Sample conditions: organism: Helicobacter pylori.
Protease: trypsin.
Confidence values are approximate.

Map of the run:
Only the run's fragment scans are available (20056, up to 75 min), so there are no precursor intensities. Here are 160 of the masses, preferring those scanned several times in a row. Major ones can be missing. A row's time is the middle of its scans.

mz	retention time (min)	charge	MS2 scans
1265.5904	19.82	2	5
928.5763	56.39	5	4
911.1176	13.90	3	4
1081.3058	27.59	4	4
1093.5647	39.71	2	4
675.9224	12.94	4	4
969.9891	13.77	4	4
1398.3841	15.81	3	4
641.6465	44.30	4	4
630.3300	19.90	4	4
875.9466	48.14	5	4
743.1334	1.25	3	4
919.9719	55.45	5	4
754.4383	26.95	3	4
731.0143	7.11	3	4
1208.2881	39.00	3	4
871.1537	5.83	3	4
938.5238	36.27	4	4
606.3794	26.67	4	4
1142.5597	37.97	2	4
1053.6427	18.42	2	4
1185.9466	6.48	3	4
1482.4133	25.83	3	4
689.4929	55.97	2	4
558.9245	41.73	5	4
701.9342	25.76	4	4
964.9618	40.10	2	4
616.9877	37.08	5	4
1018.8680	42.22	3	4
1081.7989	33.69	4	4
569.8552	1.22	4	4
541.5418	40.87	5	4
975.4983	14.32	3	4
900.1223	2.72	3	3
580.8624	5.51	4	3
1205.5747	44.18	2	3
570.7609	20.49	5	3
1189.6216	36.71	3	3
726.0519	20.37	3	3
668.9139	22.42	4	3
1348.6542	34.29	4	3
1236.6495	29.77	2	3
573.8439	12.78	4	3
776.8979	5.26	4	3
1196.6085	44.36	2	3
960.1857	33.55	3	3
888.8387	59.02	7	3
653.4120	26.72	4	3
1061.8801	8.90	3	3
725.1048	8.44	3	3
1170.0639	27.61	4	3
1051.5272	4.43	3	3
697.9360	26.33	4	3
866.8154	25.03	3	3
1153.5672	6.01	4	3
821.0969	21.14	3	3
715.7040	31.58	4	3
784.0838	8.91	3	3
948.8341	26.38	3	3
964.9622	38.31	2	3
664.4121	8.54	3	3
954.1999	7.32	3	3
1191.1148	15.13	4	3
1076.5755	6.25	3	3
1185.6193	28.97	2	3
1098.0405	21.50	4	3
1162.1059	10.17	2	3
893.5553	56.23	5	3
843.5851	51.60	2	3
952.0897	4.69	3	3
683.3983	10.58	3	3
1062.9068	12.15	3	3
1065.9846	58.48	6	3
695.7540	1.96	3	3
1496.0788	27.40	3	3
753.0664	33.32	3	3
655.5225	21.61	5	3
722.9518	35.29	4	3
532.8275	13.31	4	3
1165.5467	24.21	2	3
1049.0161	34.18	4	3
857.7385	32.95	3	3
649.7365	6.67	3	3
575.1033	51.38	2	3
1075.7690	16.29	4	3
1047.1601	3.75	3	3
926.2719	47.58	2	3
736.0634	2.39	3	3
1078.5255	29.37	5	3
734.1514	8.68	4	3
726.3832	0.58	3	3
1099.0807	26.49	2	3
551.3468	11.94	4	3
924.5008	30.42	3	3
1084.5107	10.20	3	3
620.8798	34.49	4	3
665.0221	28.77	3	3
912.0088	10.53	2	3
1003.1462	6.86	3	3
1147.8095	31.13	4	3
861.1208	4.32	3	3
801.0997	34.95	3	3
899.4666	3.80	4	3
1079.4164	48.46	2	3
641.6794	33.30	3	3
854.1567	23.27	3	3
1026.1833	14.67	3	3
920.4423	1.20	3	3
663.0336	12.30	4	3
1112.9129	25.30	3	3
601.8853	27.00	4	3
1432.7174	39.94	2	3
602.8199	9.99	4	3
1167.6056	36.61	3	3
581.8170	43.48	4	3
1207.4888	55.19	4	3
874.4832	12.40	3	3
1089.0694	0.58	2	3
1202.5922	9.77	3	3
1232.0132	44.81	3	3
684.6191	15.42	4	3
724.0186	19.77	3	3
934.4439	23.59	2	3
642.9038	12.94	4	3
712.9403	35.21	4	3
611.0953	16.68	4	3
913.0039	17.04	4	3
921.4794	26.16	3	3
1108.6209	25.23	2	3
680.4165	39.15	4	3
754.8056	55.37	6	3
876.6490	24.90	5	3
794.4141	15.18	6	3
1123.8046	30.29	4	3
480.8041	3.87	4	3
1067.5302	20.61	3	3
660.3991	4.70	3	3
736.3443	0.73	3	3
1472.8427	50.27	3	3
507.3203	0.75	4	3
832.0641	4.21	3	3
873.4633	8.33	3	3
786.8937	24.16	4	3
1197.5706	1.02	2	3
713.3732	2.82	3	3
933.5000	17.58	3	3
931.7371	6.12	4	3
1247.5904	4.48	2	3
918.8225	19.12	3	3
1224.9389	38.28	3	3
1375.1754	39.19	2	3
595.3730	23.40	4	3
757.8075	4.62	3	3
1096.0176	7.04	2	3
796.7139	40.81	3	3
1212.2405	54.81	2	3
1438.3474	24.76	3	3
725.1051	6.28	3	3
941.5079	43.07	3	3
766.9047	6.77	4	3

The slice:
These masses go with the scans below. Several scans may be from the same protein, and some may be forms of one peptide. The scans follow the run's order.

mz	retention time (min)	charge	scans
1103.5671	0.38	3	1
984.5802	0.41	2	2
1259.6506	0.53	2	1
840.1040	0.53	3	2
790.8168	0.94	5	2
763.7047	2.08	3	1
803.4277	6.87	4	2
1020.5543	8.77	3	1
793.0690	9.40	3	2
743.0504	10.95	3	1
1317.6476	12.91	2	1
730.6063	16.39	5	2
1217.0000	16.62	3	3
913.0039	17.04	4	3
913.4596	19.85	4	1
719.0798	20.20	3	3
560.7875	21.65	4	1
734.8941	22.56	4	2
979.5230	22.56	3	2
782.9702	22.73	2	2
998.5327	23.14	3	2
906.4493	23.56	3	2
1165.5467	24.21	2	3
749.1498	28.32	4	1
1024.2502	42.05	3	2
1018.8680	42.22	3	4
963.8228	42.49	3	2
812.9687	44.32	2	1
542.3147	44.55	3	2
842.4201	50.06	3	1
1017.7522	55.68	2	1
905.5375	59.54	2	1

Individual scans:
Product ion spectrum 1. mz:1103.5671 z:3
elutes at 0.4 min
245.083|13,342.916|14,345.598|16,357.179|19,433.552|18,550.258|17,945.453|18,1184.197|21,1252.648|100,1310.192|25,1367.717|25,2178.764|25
Peaks accounted for: no ion series assigned
Putative peptide: no reliable match

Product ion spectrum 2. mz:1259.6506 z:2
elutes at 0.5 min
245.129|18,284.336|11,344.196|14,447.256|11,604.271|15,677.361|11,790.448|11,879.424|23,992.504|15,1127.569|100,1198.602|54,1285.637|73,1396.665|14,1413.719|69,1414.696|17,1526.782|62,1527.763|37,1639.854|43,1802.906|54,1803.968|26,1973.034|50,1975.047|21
Peaks accounted for: y9 = 1127.569, y10 +A = 1198.602, y11 +S = 1285.637, y13 +LQ = 1526.782, y14 +L = 1639.854, y15 +Y = 1802.906, y17 +GL = 1973.034, b8 = 879.424, b9 +L = 992.504, y12-NH3 = 1396.665, int. PF = 245.129, int. PFV = 344.196, int. GLYL = 447.256, int. PFVGLY = 677.361, y13 isotope = 1527.763
Putative peptide: SDPFVGLYLLQSAPSEYVYTLR (0.85)
Source protein: PDZ domain-containing protein (B0X69_01190, A0A4Y4X6H2)

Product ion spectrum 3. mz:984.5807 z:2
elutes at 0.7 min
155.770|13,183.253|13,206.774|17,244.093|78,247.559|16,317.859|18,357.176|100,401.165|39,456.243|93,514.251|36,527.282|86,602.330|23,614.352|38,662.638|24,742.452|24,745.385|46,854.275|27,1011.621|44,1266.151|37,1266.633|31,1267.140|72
Peaks accounted for: y6 = 614.352, y7 +K = 742.452, y10 +GVL = 1011.621, b2 +[Carbamidomethyl]-DA = 244.093, b3 +L = 357.176, b4 +V = 456.243, b5 +A = 527.282, b7 +FA = 745.385
Putative peptide: [Carbamidomethyl]-DALVAFALVGVLKPVVGDK (0.35)
Source protein: D-3-phosphoglycerate dehydrogenase (BIZ48_05535, A0A1Q9J8Q1), if the peptide is right

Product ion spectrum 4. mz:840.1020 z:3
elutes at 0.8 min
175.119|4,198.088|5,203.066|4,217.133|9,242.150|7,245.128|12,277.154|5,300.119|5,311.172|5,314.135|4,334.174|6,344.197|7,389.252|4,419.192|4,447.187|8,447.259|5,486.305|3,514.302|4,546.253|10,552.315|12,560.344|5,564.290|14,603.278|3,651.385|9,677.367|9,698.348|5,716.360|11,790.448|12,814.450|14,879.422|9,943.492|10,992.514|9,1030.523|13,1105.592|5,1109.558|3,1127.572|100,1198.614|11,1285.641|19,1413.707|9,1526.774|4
Same neutral mass as scan 2, at another charge and at about the same time. Recurring here: that scan's b8, b9, y9, y10, y11 and y13.
Peaks accounted for: y1 +R = 175.119, y3 +TL = 389.252, y4 +Y = 552.315, y5 +V = 651.385, y6 +Y = 814.450, y7 +E = 943.492, y8 +S = 1030.523, y9 +P = 1127.572, y9++ = 564.290, y10 +A = 1198.614, y11 +S = 1285.641, y12 +Q = 1413.707, y13 +L = 1526.774, b2 +SD = 203.066, b3 +P = 300.119, b4 +F = 447.187, b5 +V = 546.253, b6 +G = 603.278, b7 +L = 716.360, b8 +Y = 879.422, b9 +L = 992.514, b10 +L = 1105.592, y9-H2O = 1109.558, b7-H2O = 698.348, a4 = 419.192, int. PF-CO = 217.133, int. LQ = 242.150, int. PF = 245.128, int. LY = 277.154, int. PSE = 314.135, int. GLY = 334.174, int. PFV = 344.197, int. GLYL = 447.259, int. PFVGL = 514.302, int. PFVGLY = 677.367
Putative peptide: SDPFVGLYLLQSAPSEYVYTLR (0.95)
Source protein: PDZ domain-containing protein (B0X69_01190, A0A4Y4X6H2)

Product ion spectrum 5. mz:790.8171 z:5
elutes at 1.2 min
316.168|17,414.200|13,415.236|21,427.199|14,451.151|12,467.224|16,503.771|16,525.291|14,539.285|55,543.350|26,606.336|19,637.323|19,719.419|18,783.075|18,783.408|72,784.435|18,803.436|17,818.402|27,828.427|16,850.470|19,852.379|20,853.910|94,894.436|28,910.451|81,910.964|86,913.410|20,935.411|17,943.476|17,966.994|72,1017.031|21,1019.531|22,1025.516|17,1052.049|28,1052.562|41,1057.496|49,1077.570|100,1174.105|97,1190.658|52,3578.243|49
Peaks accounted for: y5 = 543.350, y9 = 1019.531, y14++ = 818.402, y15++ +A = 853.910, y16++ +L = 910.451, y17++ +I = 966.994, y19++ +AV = 1052.049, y21++ +PF = 1174.105, y21+++ = 783.075, b6 = 606.336, b7 +L = 719.419, b10++ +TGE = 503.771, b11 +A = 1077.570, b11++ = 539.285, b12 +L = 1190.658, b30+++ = 1052.562, int. PFA = 316.168, int. IGNE = 414.200, int. PFAV = 415.236, y16++ isotope = 910.964
Putative peptide: GLGH[Carbamidomethyl]AILTGEALIGNEPFAVILADDLC[Carbamidomethyl]ISHDHPSVLK (0.25) or [Carbamidomethyl]-GLGHAILTGEALIGNEPFAVILADDLC[Carbamidomethyl]ISHDHPSVLK (0.05)
Source protein: UTP--glucose-1-phosphate uridylyltransferase (galU, A0A0K9MLR4), if the peptide is right

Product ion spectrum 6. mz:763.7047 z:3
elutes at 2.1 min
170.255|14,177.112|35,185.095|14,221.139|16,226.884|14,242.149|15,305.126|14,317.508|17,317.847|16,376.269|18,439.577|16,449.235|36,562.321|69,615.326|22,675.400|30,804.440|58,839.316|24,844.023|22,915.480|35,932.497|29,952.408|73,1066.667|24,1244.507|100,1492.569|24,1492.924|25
Peaks accounted for: y4 = 449.235, y5 +L = 562.321, y6 +I = 675.400, y7 +E = 804.440, y8 +Q = 932.497, b7 = 839.316, b8 +I = 952.408, b10 +YE = 1244.507, y8-NH3 = 915.480, int. LQ = 242.149
Putative peptide: DDNIDHEIYELQEILTNSK (0.90)
Source protein: DUF5644 domain-containing protein (F7218_01720, A0A7K1NYY0)

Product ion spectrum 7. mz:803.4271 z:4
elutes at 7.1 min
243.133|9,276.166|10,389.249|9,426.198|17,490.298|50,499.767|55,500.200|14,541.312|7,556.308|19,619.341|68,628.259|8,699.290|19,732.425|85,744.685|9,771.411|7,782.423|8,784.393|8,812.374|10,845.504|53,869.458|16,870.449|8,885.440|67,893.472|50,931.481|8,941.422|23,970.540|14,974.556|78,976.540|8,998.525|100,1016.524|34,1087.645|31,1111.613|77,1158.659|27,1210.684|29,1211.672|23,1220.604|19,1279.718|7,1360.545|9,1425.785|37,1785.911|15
Peaks accounted for: y2 +TR = 276.166, y3 +I = 389.249, y4 +T = 490.298, y5 +E = 619.341, y6 +L = 732.425, y7 +I = 845.504, y8 +E = 974.556, y9 +L = 1087.645, y10 +A = 1158.659, y16 = 1785.911, y16++ = 893.472, b5 = 541.312, b7 +TE = 771.411, b8 +N = 885.440, b9 +L = 998.525, b9++ = 499.767, b10 +L = 1111.613, b10++ = 556.308, b11 +V = 1210.684, b13 +SQ = 1425.785, y22-H2O++ = 1211.672, b12-H2O = 1279.718, a9 = 970.540, int. LE = 243.133, int. PDTGE = 500.200, int. PDTGEQ = 628.259
Putative peptide: RLGVDTENLLVSQPDTGEQALEILETITR (0.99)
Source protein: Protein RecA (recA, P42445)

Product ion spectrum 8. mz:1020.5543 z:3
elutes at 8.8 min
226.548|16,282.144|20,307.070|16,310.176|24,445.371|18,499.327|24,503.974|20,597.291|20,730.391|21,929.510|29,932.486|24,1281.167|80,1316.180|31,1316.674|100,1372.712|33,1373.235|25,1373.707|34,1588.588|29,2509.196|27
Peaks accounted for: y2 +YK = 310.176, y6 = 730.391, y12 = 1372.712, y23++ = 1316.180, b5 = 499.327, b23-H2O++ = 1281.167, y23++ isotope = 1316.674, y12 isotope = 1373.707
Putative peptide: KSVLASLLTFLNRNEC[Carbamidomethyl]NIVGVSYLGYK with an M+1 precursor (0.30) or KSVLASLLTFLN[Deamidated]RNEC[Carbamidomethyl]NIVGVSYLGYK (0.10) or IHKPGYGVHNVFINWTPPSKKWQGLR (0.10) or KSVLASLLTFLNRNEC[Carbamidomethyl]N[Deamidated]IVGVSYLGYK (0.10)
Source protein: Penta-phosphate guanosine-3'-pyrophosphohydrolase (B0X69_05920, A0A4Y4WU36), if the peptide is right

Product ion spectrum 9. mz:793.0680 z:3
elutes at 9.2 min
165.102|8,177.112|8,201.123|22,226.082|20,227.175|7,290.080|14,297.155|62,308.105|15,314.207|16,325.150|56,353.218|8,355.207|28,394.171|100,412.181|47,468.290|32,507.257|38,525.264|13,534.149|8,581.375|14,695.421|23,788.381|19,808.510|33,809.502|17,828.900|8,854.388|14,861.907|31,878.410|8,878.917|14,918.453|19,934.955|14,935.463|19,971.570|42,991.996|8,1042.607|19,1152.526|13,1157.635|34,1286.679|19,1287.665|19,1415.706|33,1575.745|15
Peaks accounted for: y3 +HAK = 355.207, y4 +L = 468.290, y5 +I = 581.375, y6 +N = 695.421, y7 +L = 808.510, y8 +Y = 971.570, y9 +A = 1042.607, y10 +D = 1157.635, y11 +E = 1286.679, y12 +E = 1415.706, y13 +C[Carbamidomethyl] = 1575.745, y13++ = 788.381, y14++ +F = 861.907, y15++ +I = 918.453, y2-NH3 = 201.123, b3-NH3 = 226.082, b4-NH3 = 325.150, b5-NH3 = 412.181, b6-NH3 = 525.264, int. LI = 227.175, int. C[Carbamidomethyl]E = 290.080, int. FC[Carbamidomethyl] = 308.105, int. SLI = 314.207, int. C[Carbamidomethyl]EED = 534.149, y7 isotope = 809.502, y11 isotope = 1287.665
Putative peptide: ANGVSLIFC[Carbamidomethyl]EEDAYLNILHAK (0.99)
Source protein: DUF5644 domain-containing protein (F7218_01720, A0A7K1NYY0)

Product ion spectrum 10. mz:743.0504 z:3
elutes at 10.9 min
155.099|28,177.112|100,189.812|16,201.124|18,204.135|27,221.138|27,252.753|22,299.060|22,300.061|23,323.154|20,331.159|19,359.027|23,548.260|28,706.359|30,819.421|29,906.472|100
Peaks accounted for: y2 +KG = 204.135, y6 = 706.359, y7 +L = 819.421, y8 +S = 906.472, y4-NH3++ = 201.124
Putative peptide: GFEAM[Oxidation]STLIELLSLC[Carbamidomethyl]QTLKG (0.60)
Source protein: 6,7-dimethyl-8-ribityllumazine synthase (ribH, A0A6F8EW73), if the peptide is right

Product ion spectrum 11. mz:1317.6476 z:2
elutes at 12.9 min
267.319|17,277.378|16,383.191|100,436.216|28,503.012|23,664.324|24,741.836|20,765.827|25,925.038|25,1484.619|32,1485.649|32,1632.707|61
Peaks accounted for: y12 = 1484.619, b5 = 436.216, b7 +LD = 664.324, int. PGLD = 383.191
Putative peptide: [Gln->pyro-Glu]-QGLPGLDLIIFPEYSTHGIM[Oxidation]YDR (0.60)
Source protein: Aliphatic amidase (amiE, O25067), if the peptide is right

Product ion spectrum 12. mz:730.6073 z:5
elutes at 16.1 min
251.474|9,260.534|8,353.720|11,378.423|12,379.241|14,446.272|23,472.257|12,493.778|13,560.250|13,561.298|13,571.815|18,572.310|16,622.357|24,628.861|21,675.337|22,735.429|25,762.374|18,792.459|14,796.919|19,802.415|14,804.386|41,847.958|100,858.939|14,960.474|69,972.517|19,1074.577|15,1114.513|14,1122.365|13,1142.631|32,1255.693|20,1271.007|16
Peaks accounted for: y4 = 446.272, y5 +D = 561.298, y6 +N = 675.337, y7 +E = 804.386, y9 +GV = 960.474, y17++ = 847.958, b9 = 972.517, b11 +VA = 1142.631, b11++ = 571.815, b12 +L = 1255.693, b14++ +IT = 735.429, b11++ isotope = 572.310
Putative peptide: SIQSLKPSMVALITGLSEVPPAGSVLIGVENDSIAR (0.90)
Source protein: a variant or close relative of Translation initiation factor IF-2 (infB, P55972)

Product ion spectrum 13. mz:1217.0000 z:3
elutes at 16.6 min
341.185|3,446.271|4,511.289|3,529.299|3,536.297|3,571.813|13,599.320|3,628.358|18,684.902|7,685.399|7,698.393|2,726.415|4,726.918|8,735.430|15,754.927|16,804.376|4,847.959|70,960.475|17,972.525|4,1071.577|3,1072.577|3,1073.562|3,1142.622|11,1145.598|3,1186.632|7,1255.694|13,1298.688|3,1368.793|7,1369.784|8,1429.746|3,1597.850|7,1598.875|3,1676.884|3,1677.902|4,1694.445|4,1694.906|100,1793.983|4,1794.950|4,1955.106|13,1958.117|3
Same neutral mass as scan 12, at another charge and at about the same time. Shared peaks include that scan's b11, b11++, b12, b14++, y4, y7, y9 and y17++.
Peaks accounted for: y4 = 446.271, y7 +END = 804.376, y9 +GV = 960.475, y10 +I = 1073.562, y11 +L = 1186.632, y14 +GSV = 1429.746, y16 +PA = 1597.850, y17 +P = 1694.906, y17++ = 847.959, y18 +V = 1793.983, b5 = 529.299, b9 = 972.525, b10 +V = 1071.577, b10++ = 536.297, b11 +A = 1142.622, b11++ = 571.813, b12 +L = 1255.694, b12++ = 628.358, b13 +I = 1368.793, b13++ = 684.902, b14++ +T = 735.430, b19 = 1955.106, y17-H2O = 1676.884, y17-NH3 = 1677.902, b5-H2O = 511.289, b14-H2O++ = 726.415, b14-NH3++ = 726.918, b15-H2O++ = 754.927, int. PSMVAL = 599.320, b13++ isotope = 685.399, b10 isotope = 1072.577, b13 isotope = 1369.784, y16 isotope = 1598.875
Putative peptide: SIQSLKPSMVALITGLSEVPPAGSVLIGVENDSIAR (0.90)
Source protein: a variant or close relative of Translation initiation factor IF-2 (infB, P55972)

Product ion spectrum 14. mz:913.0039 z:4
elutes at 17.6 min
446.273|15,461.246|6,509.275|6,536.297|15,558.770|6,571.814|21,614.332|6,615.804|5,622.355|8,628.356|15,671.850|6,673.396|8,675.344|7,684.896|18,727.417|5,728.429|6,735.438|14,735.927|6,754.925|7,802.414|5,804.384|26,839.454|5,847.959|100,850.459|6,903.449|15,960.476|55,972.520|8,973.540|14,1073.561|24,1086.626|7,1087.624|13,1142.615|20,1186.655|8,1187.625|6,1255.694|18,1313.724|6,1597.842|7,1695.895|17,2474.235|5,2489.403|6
Same neutral mass as scan 13, at another charge. The peaks in common include that scan's b13++, y4, y7, y9, y10, y11, y16 and y17++.
Peaks accounted for: y4 = 446.273, y6 +ND = 675.344, y7 +E = 804.384, y8 +V = 903.449, y9 +G = 960.476, y10 +I = 1073.561, y11 +L = 1186.655, y16 = 1597.842, y17++ +P = 847.959, b9 = 972.520, b10++ +V = 536.297, b11 +A = 1142.615, b11++ = 571.814, b12 +L = 1255.694, b12++ = 628.356, b13++ +I = 684.896, y17-NH3++ = 839.454, b15-H2O++ = 754.925, int. PPAGSV = 509.275
Putative peptide: SIQSLKPSMVALITGLSEVPPAGSVLIGVENDSIAR (0.90)
Source protein: a variant or close relative of Translation initiation factor IF-2 (infB, P55972)

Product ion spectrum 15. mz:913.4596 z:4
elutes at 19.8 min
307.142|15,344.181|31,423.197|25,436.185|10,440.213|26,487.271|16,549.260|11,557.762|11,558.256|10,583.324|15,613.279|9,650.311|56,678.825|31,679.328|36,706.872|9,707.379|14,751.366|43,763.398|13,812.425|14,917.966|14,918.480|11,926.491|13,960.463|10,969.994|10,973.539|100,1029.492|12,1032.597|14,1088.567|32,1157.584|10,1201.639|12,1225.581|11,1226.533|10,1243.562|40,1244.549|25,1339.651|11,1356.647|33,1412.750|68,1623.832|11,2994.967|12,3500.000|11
Peaks accounted for: y2 +C[Carbamidomethyl]K = 307.142, y3 +E = 436.185, y4 +L = 549.260, y5 +T = 650.311, y6 +I = 763.398, y8 +PL = 973.539, y8++ = 487.271, y9 +D = 1088.567, y10 +L = 1201.639, y12 +PN = 1412.750, y12++ = 706.872, y14 +PN = 1623.832, y14++ = 812.425, y16++ +PN = 917.966, b6 = 751.366, b10 = 1243.562, b11 +L = 1356.647, b10-NH3 = 1226.533, int. TLE = 344.181, int. PNPN = 423.197, int. PNLD = 440.213, y12++ isotope = 707.379, y16++ isotope = 918.480, b10 isotope = 1244.549
Putative peptide: TPYIFEYNSQLLEAFPNPNPNLDPLITLEC[Carbamidomethyl]K (0.90)
Source protein: NADPH-dependent 7-cyano-7-deazaguanine reductase (queF, O25959)

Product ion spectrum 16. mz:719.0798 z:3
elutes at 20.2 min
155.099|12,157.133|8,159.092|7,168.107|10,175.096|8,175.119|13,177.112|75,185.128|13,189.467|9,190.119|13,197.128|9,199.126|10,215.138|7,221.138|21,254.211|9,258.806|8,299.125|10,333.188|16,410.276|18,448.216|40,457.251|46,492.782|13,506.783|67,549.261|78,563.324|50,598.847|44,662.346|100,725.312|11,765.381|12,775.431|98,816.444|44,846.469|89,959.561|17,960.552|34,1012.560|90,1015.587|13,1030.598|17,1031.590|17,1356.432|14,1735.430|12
Peaks accounted for: y1 +R = 175.119, y3 +AS = 333.188, y4 +D = 448.216, y5 +T = 549.261, y6 +L = 662.346, y7 +I = 775.431, y8 +A = 846.469, y9 +L = 959.561, y10 +A = 1030.598, b7 = 816.444, b8++ +P = 457.251, b9 +V = 1012.560, b9++ = 506.783, b10++ +I = 563.324, b11++ +A = 598.847, int. AL-CO = 157.133, int. AL = 185.128, int. PV = 197.128, int. LT = 215.138, int. KPAL = 410.276, immonium W = 159.092, y10 isotope = 1031.590
Putative peptide: YGWKPALPVIALAILTDASR (0.99)
Source protein: Phosphatase PAP2 family protein (EGV97_00140, A0A4Y4XBN7)

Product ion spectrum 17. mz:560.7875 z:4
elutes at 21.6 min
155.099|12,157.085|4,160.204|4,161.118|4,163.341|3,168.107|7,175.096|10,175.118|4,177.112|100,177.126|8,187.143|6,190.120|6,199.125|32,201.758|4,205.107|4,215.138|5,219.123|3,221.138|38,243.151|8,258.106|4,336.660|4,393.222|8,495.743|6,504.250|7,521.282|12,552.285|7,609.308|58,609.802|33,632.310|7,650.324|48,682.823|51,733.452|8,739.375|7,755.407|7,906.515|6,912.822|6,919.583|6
Peaks accounted for: y1 +R = 175.118, y3 +FA = 393.222, y4 +Q = 521.282, y5 +E = 650.324, b8++ = 495.743, b9++ +L = 552.285, b10++ +N = 609.308, b11++ +M[Oxidation] = 682.823, y4-NH3 = 504.250, y5-H2O = 632.310, b10++ isotope = 609.802
Putative peptide: RFSSIFDHLNM[Oxidation]LIEQFAR (0.99)
Source protein: Sensor histidine kinase ArsS (arsS, O24972)

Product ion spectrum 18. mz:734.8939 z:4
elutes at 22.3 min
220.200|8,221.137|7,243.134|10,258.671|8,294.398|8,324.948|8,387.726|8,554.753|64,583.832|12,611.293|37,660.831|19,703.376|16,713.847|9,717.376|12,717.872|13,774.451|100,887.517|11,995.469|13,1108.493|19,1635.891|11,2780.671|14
Peaks accounted for: y6 = 774.451, y6++ = 387.726, y7 +L = 887.517, b10 = 1108.493, b10++ = 554.753, b11++ +I = 611.293, b12++ +V = 660.831, b13++ +L = 717.376, int. EL = 243.134, b13++ isotope = 717.872
Putative peptide: RHGGDEDLLDIVLVPGAYELPFILER (0.35) or RHGGDEDLLDLVLVPGAYELPFILER (0.25)
Source protein: 6,7-dimethyl-8-ribityllumazine synthase (ribH, A0A6F8EW73), if the peptide is right

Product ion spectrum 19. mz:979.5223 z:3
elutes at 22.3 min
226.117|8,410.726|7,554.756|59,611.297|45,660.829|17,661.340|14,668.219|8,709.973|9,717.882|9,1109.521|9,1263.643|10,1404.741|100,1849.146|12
Peaks accounted for: y12 = 1404.741, b10++ = 554.756, b11++ +I = 611.297, b12++ +V = 660.829, int. PGA = 226.117, b12++ isotope = 661.340
Putative peptide: RHGGDEDLLDIVLVPGAYELPFILER (0.35) or RHGGDEDLLDLVLVPGAYELPFILER (0.25)
Source protein: 6,7-dimethyl-8-ribityllumazine synthase (ribH, A0A6F8EW73), if the peptide is right

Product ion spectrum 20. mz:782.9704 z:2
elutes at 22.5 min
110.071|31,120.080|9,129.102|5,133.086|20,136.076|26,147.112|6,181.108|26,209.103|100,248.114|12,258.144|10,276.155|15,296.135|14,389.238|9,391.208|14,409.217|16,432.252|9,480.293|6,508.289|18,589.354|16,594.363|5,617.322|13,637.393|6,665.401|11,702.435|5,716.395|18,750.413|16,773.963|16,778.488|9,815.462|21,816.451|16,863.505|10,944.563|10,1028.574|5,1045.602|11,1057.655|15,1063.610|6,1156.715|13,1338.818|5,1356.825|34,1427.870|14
Peaks accounted for: y1 +K = 147.112, y2 +E = 276.155, y3 +L = 389.238, y5 +SL = 589.354, y6 +I = 702.435, y8 +EI = 944.563, y9 +I = 1057.655, y10 +V = 1156.715, y12 +SI = 1356.825, y13 +A = 1427.870, b2 +HA = 209.103, b3 +S = 296.135, b4 +I = 409.217, b5 +V = 508.289, b7 +IE = 750.413, b8++ +I = 432.252, b10 +IS = 1063.610, y1-H2O = 129.102, y2-H2O = 258.144, y12-H2O = 1338.818, b4-H2O = 391.208, b10-H2O = 1045.602, a2 = 181.108, a5 = 480.293, precursor-H2O++ = 773.963, immonium H = 110.071
Putative peptide: HASIVIEIISLLEK (0.99)
Source protein: Fructose-1,6-bisphosphatase class 1 (fbp, A0A0L0Q431)

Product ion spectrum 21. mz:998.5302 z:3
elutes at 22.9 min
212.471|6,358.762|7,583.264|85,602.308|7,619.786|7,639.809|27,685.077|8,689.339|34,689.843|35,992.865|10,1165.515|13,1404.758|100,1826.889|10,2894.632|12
Peaks accounted for: no ion series assigned
Putative peptide: no reliable match

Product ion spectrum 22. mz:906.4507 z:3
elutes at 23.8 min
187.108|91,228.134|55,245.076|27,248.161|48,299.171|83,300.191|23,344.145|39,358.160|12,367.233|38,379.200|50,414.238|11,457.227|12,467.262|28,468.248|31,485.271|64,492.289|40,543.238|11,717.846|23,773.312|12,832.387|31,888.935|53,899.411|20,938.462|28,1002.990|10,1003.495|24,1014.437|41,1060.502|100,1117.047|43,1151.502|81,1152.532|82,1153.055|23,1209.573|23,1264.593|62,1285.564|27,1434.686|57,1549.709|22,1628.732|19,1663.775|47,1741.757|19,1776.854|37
Peaks accounted for: y2 +TK = 248.161, y3 +M = 379.200, y4 +I = 492.289, y7 +EYD = 899.411, y8 +D = 1014.437, y9 +H = 1151.502, y10 +I = 1264.593, y12 +GI = 1434.686, y12++ = 717.846, y13 +D = 1549.709, y14 +N = 1663.775, y14++ = 832.387, y15 +I = 1776.854, y15++ = 888.935, y16++ +V = 938.462, y17++ +E = 1002.990, y18++ +D = 1060.502, y19++ +I = 1117.047, y20++ +A = 1152.532, y21++ +N = 1209.573, b2 +SV = 187.108, b3 +L = 300.191, b4 +N = 414.238, b5 +A = 485.271, b5-H2O = 467.262, b5-NH3 = 468.248, int. LN = 228.134, int. DE = 245.076, int. LNA = 299.171, int. DEV = 344.145, int. IDE = 358.160, int. IDEV = 457.227, y17++ isotope = 1003.495
Putative peptide: SVLNAIDEVINDGIIHDEYDIMTK (0.99)
Source protein: a variant or close relative of Restriction endonuclease (RGC53_05350, A0AAW8XEG7)

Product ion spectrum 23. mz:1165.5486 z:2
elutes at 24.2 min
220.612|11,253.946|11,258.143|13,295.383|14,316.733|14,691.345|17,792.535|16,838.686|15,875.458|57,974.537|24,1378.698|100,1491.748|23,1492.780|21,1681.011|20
Peaks accounted for: y6 = 691.345, y8 +AL = 875.458, y9 +V = 974.537, y13 = 1378.698, y14 +I = 1491.748
Putative peptide: SGESEDSFIADFAVALNMGEIK (0.60)
Source protein: a variant or close relative of Enolase (eno, P48285), if the peptide is right

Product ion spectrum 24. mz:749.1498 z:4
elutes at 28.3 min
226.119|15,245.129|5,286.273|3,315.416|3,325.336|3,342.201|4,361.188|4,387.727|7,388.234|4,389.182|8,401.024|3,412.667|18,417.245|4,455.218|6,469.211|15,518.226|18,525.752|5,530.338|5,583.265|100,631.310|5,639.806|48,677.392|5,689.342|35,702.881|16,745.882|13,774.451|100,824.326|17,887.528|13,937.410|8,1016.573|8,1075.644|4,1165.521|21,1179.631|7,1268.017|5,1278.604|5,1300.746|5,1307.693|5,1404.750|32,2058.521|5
Peaks accounted for: y3 +LER = 417.245, y5 +FI = 677.392, y6 +P = 774.451, y6++ = 387.727, y7 +L = 887.528, y8 +E = 1016.573, y9 +Y = 1179.631, y11 +GA = 1307.693, y12 +P = 1404.750, y12++ = 702.881, b7 = 824.326, b7++ = 412.667, b8 +L = 937.410, b8++ = 469.211, b9++ +L = 525.752, b10 +D = 1165.521, b10++ = 583.265, b10+++ = 389.182, b11 +I = 1278.604, b11++ = 639.806, b12++ +V = 689.342, b13++ +L = 745.882, int. PGA = 226.119, int. PF = 245.129, int. DLL = 342.201, int. PGAYE = 518.226, int. PGAYEL = 631.310, y6++ isotope = 388.234
Putative peptide: RH[Carbamidomethyl]GGDEDLLDIVLVPGAYELPFILER (0.25) or [Carbamidomethyl]-RHGGDEDLLDIVLVPGAYELPFILER (0.20) or RHGGDE[Carbamidomethyl]DLLDIVLVPGAYELPFILER (0.05) or [Carbamidomethyl]-RHGGDEDLLDLVLVPGAYELPFILER (0.05)
Source protein: 6,7-dimethyl-8-ribityllumazine synthase (ribH, A0A6F8EW73), if the peptide is right

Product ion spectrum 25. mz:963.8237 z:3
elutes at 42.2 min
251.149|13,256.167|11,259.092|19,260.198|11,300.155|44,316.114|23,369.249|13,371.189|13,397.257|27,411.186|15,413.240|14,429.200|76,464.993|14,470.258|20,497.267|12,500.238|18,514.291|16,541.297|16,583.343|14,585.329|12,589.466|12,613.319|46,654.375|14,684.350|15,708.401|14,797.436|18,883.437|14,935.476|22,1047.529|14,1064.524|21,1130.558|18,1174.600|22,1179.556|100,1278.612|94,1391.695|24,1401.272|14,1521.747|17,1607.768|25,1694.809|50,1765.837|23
Peaks accounted for: y2 +LK = 260.198, y3 +H = 397.257, y7 = 935.476, y8 +E = 1064.524, y9 +D = 1179.556, y10 +V = 1278.612, y11 +L = 1391.695, y13 +SE = 1607.768, y14 +S = 1694.809, y15 +A = 1765.837, y15++ = 883.437, y21++ = 1174.600, b3 +LGE = 300.155, b4 +E = 429.200, b6 +IA = 613.319, b8 +LA = 797.436, y20-NH3++ = 1130.558, b4-H2O = 411.186, b7-H2O = 708.401, a6 = 585.329, int. HL = 251.149, int. ALA = 256.167, int. EE = 259.092, int. GEE = 316.114, int. IALA = 369.249, int. LALD = 413.240
Putative peptide: LGEEIALALDVASSELVDENFNYHLK (0.99)
Source protein: Enolase (eno, P48285)

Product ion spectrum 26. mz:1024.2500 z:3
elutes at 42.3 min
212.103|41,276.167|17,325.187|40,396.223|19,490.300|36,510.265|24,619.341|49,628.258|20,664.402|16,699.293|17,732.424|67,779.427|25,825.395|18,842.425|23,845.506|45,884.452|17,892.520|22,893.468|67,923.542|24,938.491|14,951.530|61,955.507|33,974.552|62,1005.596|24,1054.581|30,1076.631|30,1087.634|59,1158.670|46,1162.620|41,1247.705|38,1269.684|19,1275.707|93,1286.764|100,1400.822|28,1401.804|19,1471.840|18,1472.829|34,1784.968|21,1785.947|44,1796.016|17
Peaks accounted for: y6 = 664.402, y7 +D = 779.427, y8 +I = 892.520, y9 +I = 1005.596, y10 +A = 1076.631, y12 +PI = 1286.764, y13 +N = 1400.822, y14 +A = 1471.840, y17 +PNI = 1796.016, b8 = 951.530, b10 +PN = 1162.620, b11 +I = 1275.707, b16 = 1784.968, a8 = 923.542, a11 = 1247.705, int. PNI = 325.187, int. PNIA = 396.223, int. PNIAN = 510.265, y13 isotope = 1401.804, b16 isotope = 1785.947
Putative peptide: DLIERPNIPNIPNIANPIAIIDGISFIK (0.90)
Source protein: Mechanosensitive ion channel family protein (AM496_00570, A0ABD4B8D3)

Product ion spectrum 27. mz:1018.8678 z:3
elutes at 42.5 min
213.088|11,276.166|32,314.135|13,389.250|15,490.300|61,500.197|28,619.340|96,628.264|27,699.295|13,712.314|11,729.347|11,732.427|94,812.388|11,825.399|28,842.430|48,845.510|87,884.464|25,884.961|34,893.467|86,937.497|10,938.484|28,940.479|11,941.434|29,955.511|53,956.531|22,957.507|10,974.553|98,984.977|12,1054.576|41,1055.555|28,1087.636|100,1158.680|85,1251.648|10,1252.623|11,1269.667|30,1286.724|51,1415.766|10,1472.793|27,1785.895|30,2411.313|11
Against scan 7, the neutral mass is about 156.10 Da lighter. The peaks in common include scan 7's y4, y5, y6, y7, y8, y9, y10 and y16++. Shifted by that mass: that scan's b8 to 729.347 (b7 here), b9 to 842.430 (b8 here), b10 to 955.511 (b9 here), b11 to 1054.576 (b10 here), b13 to 1269.667 (b12 here).
Peaks accounted for: y2 +TR = 276.166, y3 +I = 389.250, y4 +T = 490.300, y5 +E = 619.340, y6 +L = 732.427, y7 +I = 845.510, y8 +E = 974.553, y9 +L = 1087.636, y10 +A = 1158.680, y11 +Q = 1286.724, y12 +E = 1415.766, y13 +G = 1472.793, y16++ +PDT = 893.467, y17++ +Q = 957.507, b7 = 729.347, b8 +L = 842.430, b9 +L = 955.511, b10 +V = 1054.576, b12 +SQ = 1269.667, y8-H2O = 956.531, y16-H2O++ = 884.464, y16-NH3++ = 884.961, b7-NH3 = 712.314, b8-NH3 = 825.399, b9-H2O = 937.497, b9-NH3 = 938.484, b12-H2O = 1251.648, b12-NH3 = 1252.623, int. PD = 213.088, int. PDT = 314.135, int. PDTGE = 500.197, int. PDTGEQ = 628.264
Putative peptide: LGVDTENLLVSQPDTGEQALEILETITR (0.99)
Source protein: Protein RecA (recA, P42445)

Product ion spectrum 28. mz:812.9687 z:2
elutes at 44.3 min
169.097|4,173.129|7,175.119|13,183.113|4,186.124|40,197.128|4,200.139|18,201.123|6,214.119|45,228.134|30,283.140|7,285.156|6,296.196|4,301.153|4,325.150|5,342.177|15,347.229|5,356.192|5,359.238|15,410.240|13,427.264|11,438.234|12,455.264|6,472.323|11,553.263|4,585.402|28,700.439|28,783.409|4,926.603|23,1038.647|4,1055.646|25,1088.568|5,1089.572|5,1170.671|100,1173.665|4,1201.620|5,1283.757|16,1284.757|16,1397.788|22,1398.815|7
Peaks accounted for: y1 +R = 175.119, y3 +AI = 359.238, y4 +L = 472.323, y5 +L = 585.402, y6 +D = 700.439, y8 +IL = 926.603, y9 +E = 1055.646, y10 +D = 1170.671, y11 +I = 1283.757, y12 +N = 1397.788, b3 +GAV = 228.134, b4 +N = 342.177, b5 +I = 455.264, b4-NH3 = 325.150, b5-NH3 = 438.234, b6-NH3 = 553.263, a3 = 200.139, a5 = 427.264, int. VN-CO = 186.124, int. VN = 214.119, int. AVN = 285.156, y11 isotope = 1284.757
Putative peptide: GAVNIDEILDLLAIR (0.99)
Source protein: Penta-phosphate guanosine-3'-pyrophosphohydrolase (B0X69_05920, A0A4Y4WU36)

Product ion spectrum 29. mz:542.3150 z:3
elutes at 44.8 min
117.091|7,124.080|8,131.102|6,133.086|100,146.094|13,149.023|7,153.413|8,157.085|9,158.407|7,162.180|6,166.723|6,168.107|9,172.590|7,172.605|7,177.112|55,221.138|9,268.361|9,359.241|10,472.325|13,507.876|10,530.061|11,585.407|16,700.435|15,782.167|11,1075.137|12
The same neutral mass as scan 28, in a different charge state and at about the same time. The peaks in common include scan 28's y3, y4, y5 and y6.
Peaks accounted for: y3 +AIR = 359.241, y4 +L = 472.325, y5 +L = 585.407, y6 +D = 700.435
Putative peptide: GAVNIDEILDLLAIR (0.90)
Source protein: Penta-phosphate guanosine-3'-pyrophosphohydrolase (B0X69_05920, A0A4Y4WU36)

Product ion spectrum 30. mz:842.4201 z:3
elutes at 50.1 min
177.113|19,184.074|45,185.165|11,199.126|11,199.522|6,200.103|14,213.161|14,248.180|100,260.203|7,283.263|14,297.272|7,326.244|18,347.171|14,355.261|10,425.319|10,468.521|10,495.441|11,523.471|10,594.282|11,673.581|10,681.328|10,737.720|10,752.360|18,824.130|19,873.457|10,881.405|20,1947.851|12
Peaks accounted for: no ion series assigned
Putative peptide: no peptide assigned

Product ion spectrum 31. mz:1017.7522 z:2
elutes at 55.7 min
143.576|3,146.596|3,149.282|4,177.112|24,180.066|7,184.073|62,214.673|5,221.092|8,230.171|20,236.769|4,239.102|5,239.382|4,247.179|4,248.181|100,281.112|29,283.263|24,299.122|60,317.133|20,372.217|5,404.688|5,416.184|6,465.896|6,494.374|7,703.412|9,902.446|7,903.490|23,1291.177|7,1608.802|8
Peaks accounted for: no ion series assigned
Putative peptide: not identified

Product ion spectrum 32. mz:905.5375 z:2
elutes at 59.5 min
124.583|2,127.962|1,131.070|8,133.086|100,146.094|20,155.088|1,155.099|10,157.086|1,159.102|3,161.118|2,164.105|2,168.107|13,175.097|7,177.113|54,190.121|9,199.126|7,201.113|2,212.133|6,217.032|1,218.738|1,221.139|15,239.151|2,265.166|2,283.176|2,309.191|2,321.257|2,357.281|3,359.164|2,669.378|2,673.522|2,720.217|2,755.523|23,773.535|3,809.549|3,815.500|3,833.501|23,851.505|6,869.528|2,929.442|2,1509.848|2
Peaks accounted for: no ion series assigned
Putative peptide: none found

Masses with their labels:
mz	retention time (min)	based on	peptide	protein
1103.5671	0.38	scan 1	unassigned	-
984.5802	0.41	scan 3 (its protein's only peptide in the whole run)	[Carbamidomethyl]-DALVAFALVGVLKPVVGDK (only a guess)	D-3-phosphoglycerate dehydrogenase (A0A1Q9J8Q1), if the peptide is right (rests on one peptide)
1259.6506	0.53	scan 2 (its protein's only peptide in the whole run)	SDPFVGLYLLQSAPSEYVYTLR	PDZ domain-containing protein (A0A4Y4X6H2) (rests on one peptide)
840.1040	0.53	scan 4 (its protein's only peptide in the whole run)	SDPFVGLYLLQSAPSEYVYTLR	PDZ domain-containing protein (A0A4Y4X6H2) (rests on one peptide)
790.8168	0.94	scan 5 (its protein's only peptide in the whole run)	GLGH[Carbamidomethyl]AILTGEALIGNEPFAVILADDLC[Carbamidomethyl]ISHDHPSVLK (only a guess)	galU, if the peptide is right (rests on one peptide)
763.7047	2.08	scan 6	DDNIDHEIYELQEILTNSK	DUF5644 domain-containing protein (A0A7K1NYY0)
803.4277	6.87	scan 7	RLGVDTENLLVSQPDTGEQALEILETITR	recA
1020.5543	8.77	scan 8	KSVLASLLTFLNRNEC[Carbamidomethyl]NIVGVSYLGYK with an M+1 precursor (only a guess)	Penta-phosphate guanosine-3'-pyrophosphohydrolase (A0A4Y4WU36), if the peptide is right
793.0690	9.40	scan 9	ANGVSLIFC[Carbamidomethyl]EEDAYLNILHAK	DUF5644 domain-containing protein (A0A7K1NYY0)
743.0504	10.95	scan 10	GFEAM[Oxidation]STLIELLSLC[Carbamidomethyl]QTLKG (uncertain)	ribH, if the peptide is right
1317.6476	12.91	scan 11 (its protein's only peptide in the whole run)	[Gln->pyro-Glu]-QGLPGLDLIIFPEYSTHGIM[Oxidation]YDR (uncertain)	amiE, if the peptide is right (rests on one peptide)
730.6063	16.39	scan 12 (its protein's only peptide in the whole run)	SIQSLKPSMVALITGLSEVPPAGSVLIGVENDSIAR	a variant or close relative of infB (rests on one peptide)
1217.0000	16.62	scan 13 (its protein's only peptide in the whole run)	SIQSLKPSMVALITGLSEVPPAGSVLIGVENDSIAR	a variant or close relative of infB (rests on one peptide)
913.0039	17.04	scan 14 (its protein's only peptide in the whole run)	SIQSLKPSMVALITGLSEVPPAGSVLIGVENDSIAR	a variant or close relative of infB (rests on one peptide)
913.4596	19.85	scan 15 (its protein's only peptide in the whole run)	TPYIFEYNSQLLEAFPNPNPNLDPLITLEC[Carbamidomethyl]K	queF (rests on one peptide)
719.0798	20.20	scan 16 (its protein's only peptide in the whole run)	YGWKPALPVIALAILTDASR	Phosphatase PAP2 family protein (A0A4Y4XBN7) (rests on one peptide)
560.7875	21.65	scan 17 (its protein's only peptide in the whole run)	RFSSIFDHLNM[Oxidation]LIEQFAR	arsS (rests on one peptide)
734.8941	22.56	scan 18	RHGGDEDLLDIVLVPGAYELPFILER (only a guess)	ribH, if the peptide is right
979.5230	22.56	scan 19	RHGGDEDLLDIVLVPGAYELPFILER (only a guess)	ribH, if the peptide is right
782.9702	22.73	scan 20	HASIVIEIISLLEK	fbp
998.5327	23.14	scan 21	unassigned	-
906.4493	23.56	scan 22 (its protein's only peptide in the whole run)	SVLNAIDEVINDGIIHDEYDIMTK	a variant or close relative of Restriction endonuclease (A0AAW8XEG7) (rests on one peptide)
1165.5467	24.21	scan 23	SGESEDSFIADFAVALNMGEIK (uncertain)	a variant or close relative of eno, if the peptide is right
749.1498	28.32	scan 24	RH[Carbamidomethyl]GGDEDLLDIVLVPGAYELPFILER (only a guess)	ribH, if the peptide is right
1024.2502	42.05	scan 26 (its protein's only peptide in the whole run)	DLIERPNIPNIPNIANPIAIIDGISFIK	Mechanosensitive ion channel family protein (A0ABD4B8D3) (rests on one peptide)
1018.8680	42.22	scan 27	LGVDTENLLVSQPDTGEQALEILETITR	recA
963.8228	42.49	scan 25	LGEEIALALDVASSELVDENFNYHLK	eno
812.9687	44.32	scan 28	GAVNIDEILDLLAIR	Penta-phosphate guanosine-3'-pyrophosphohydrolase (A0A4Y4WU36)
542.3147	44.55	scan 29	GAVNIDEILDLLAIR	Penta-phosphate guanosine-3'-pyrophosphohydrolase (A0A4Y4WU36)
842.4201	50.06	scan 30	unassigned	-
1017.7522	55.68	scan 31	unassigned	-
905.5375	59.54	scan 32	unassigned	-

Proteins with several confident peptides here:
- Scans 6 and 9: 2 peptides of DUF5644 domain-containing protein (F7218_01720, A0A7K1NYY0). These scans cover residues 186-204 and 299-319 of its 495 residues.
- Scans 7 and 27: 2 peptides of Protein RecA (recA, P42445). These scans cover residues 107-135 of its 347 residues.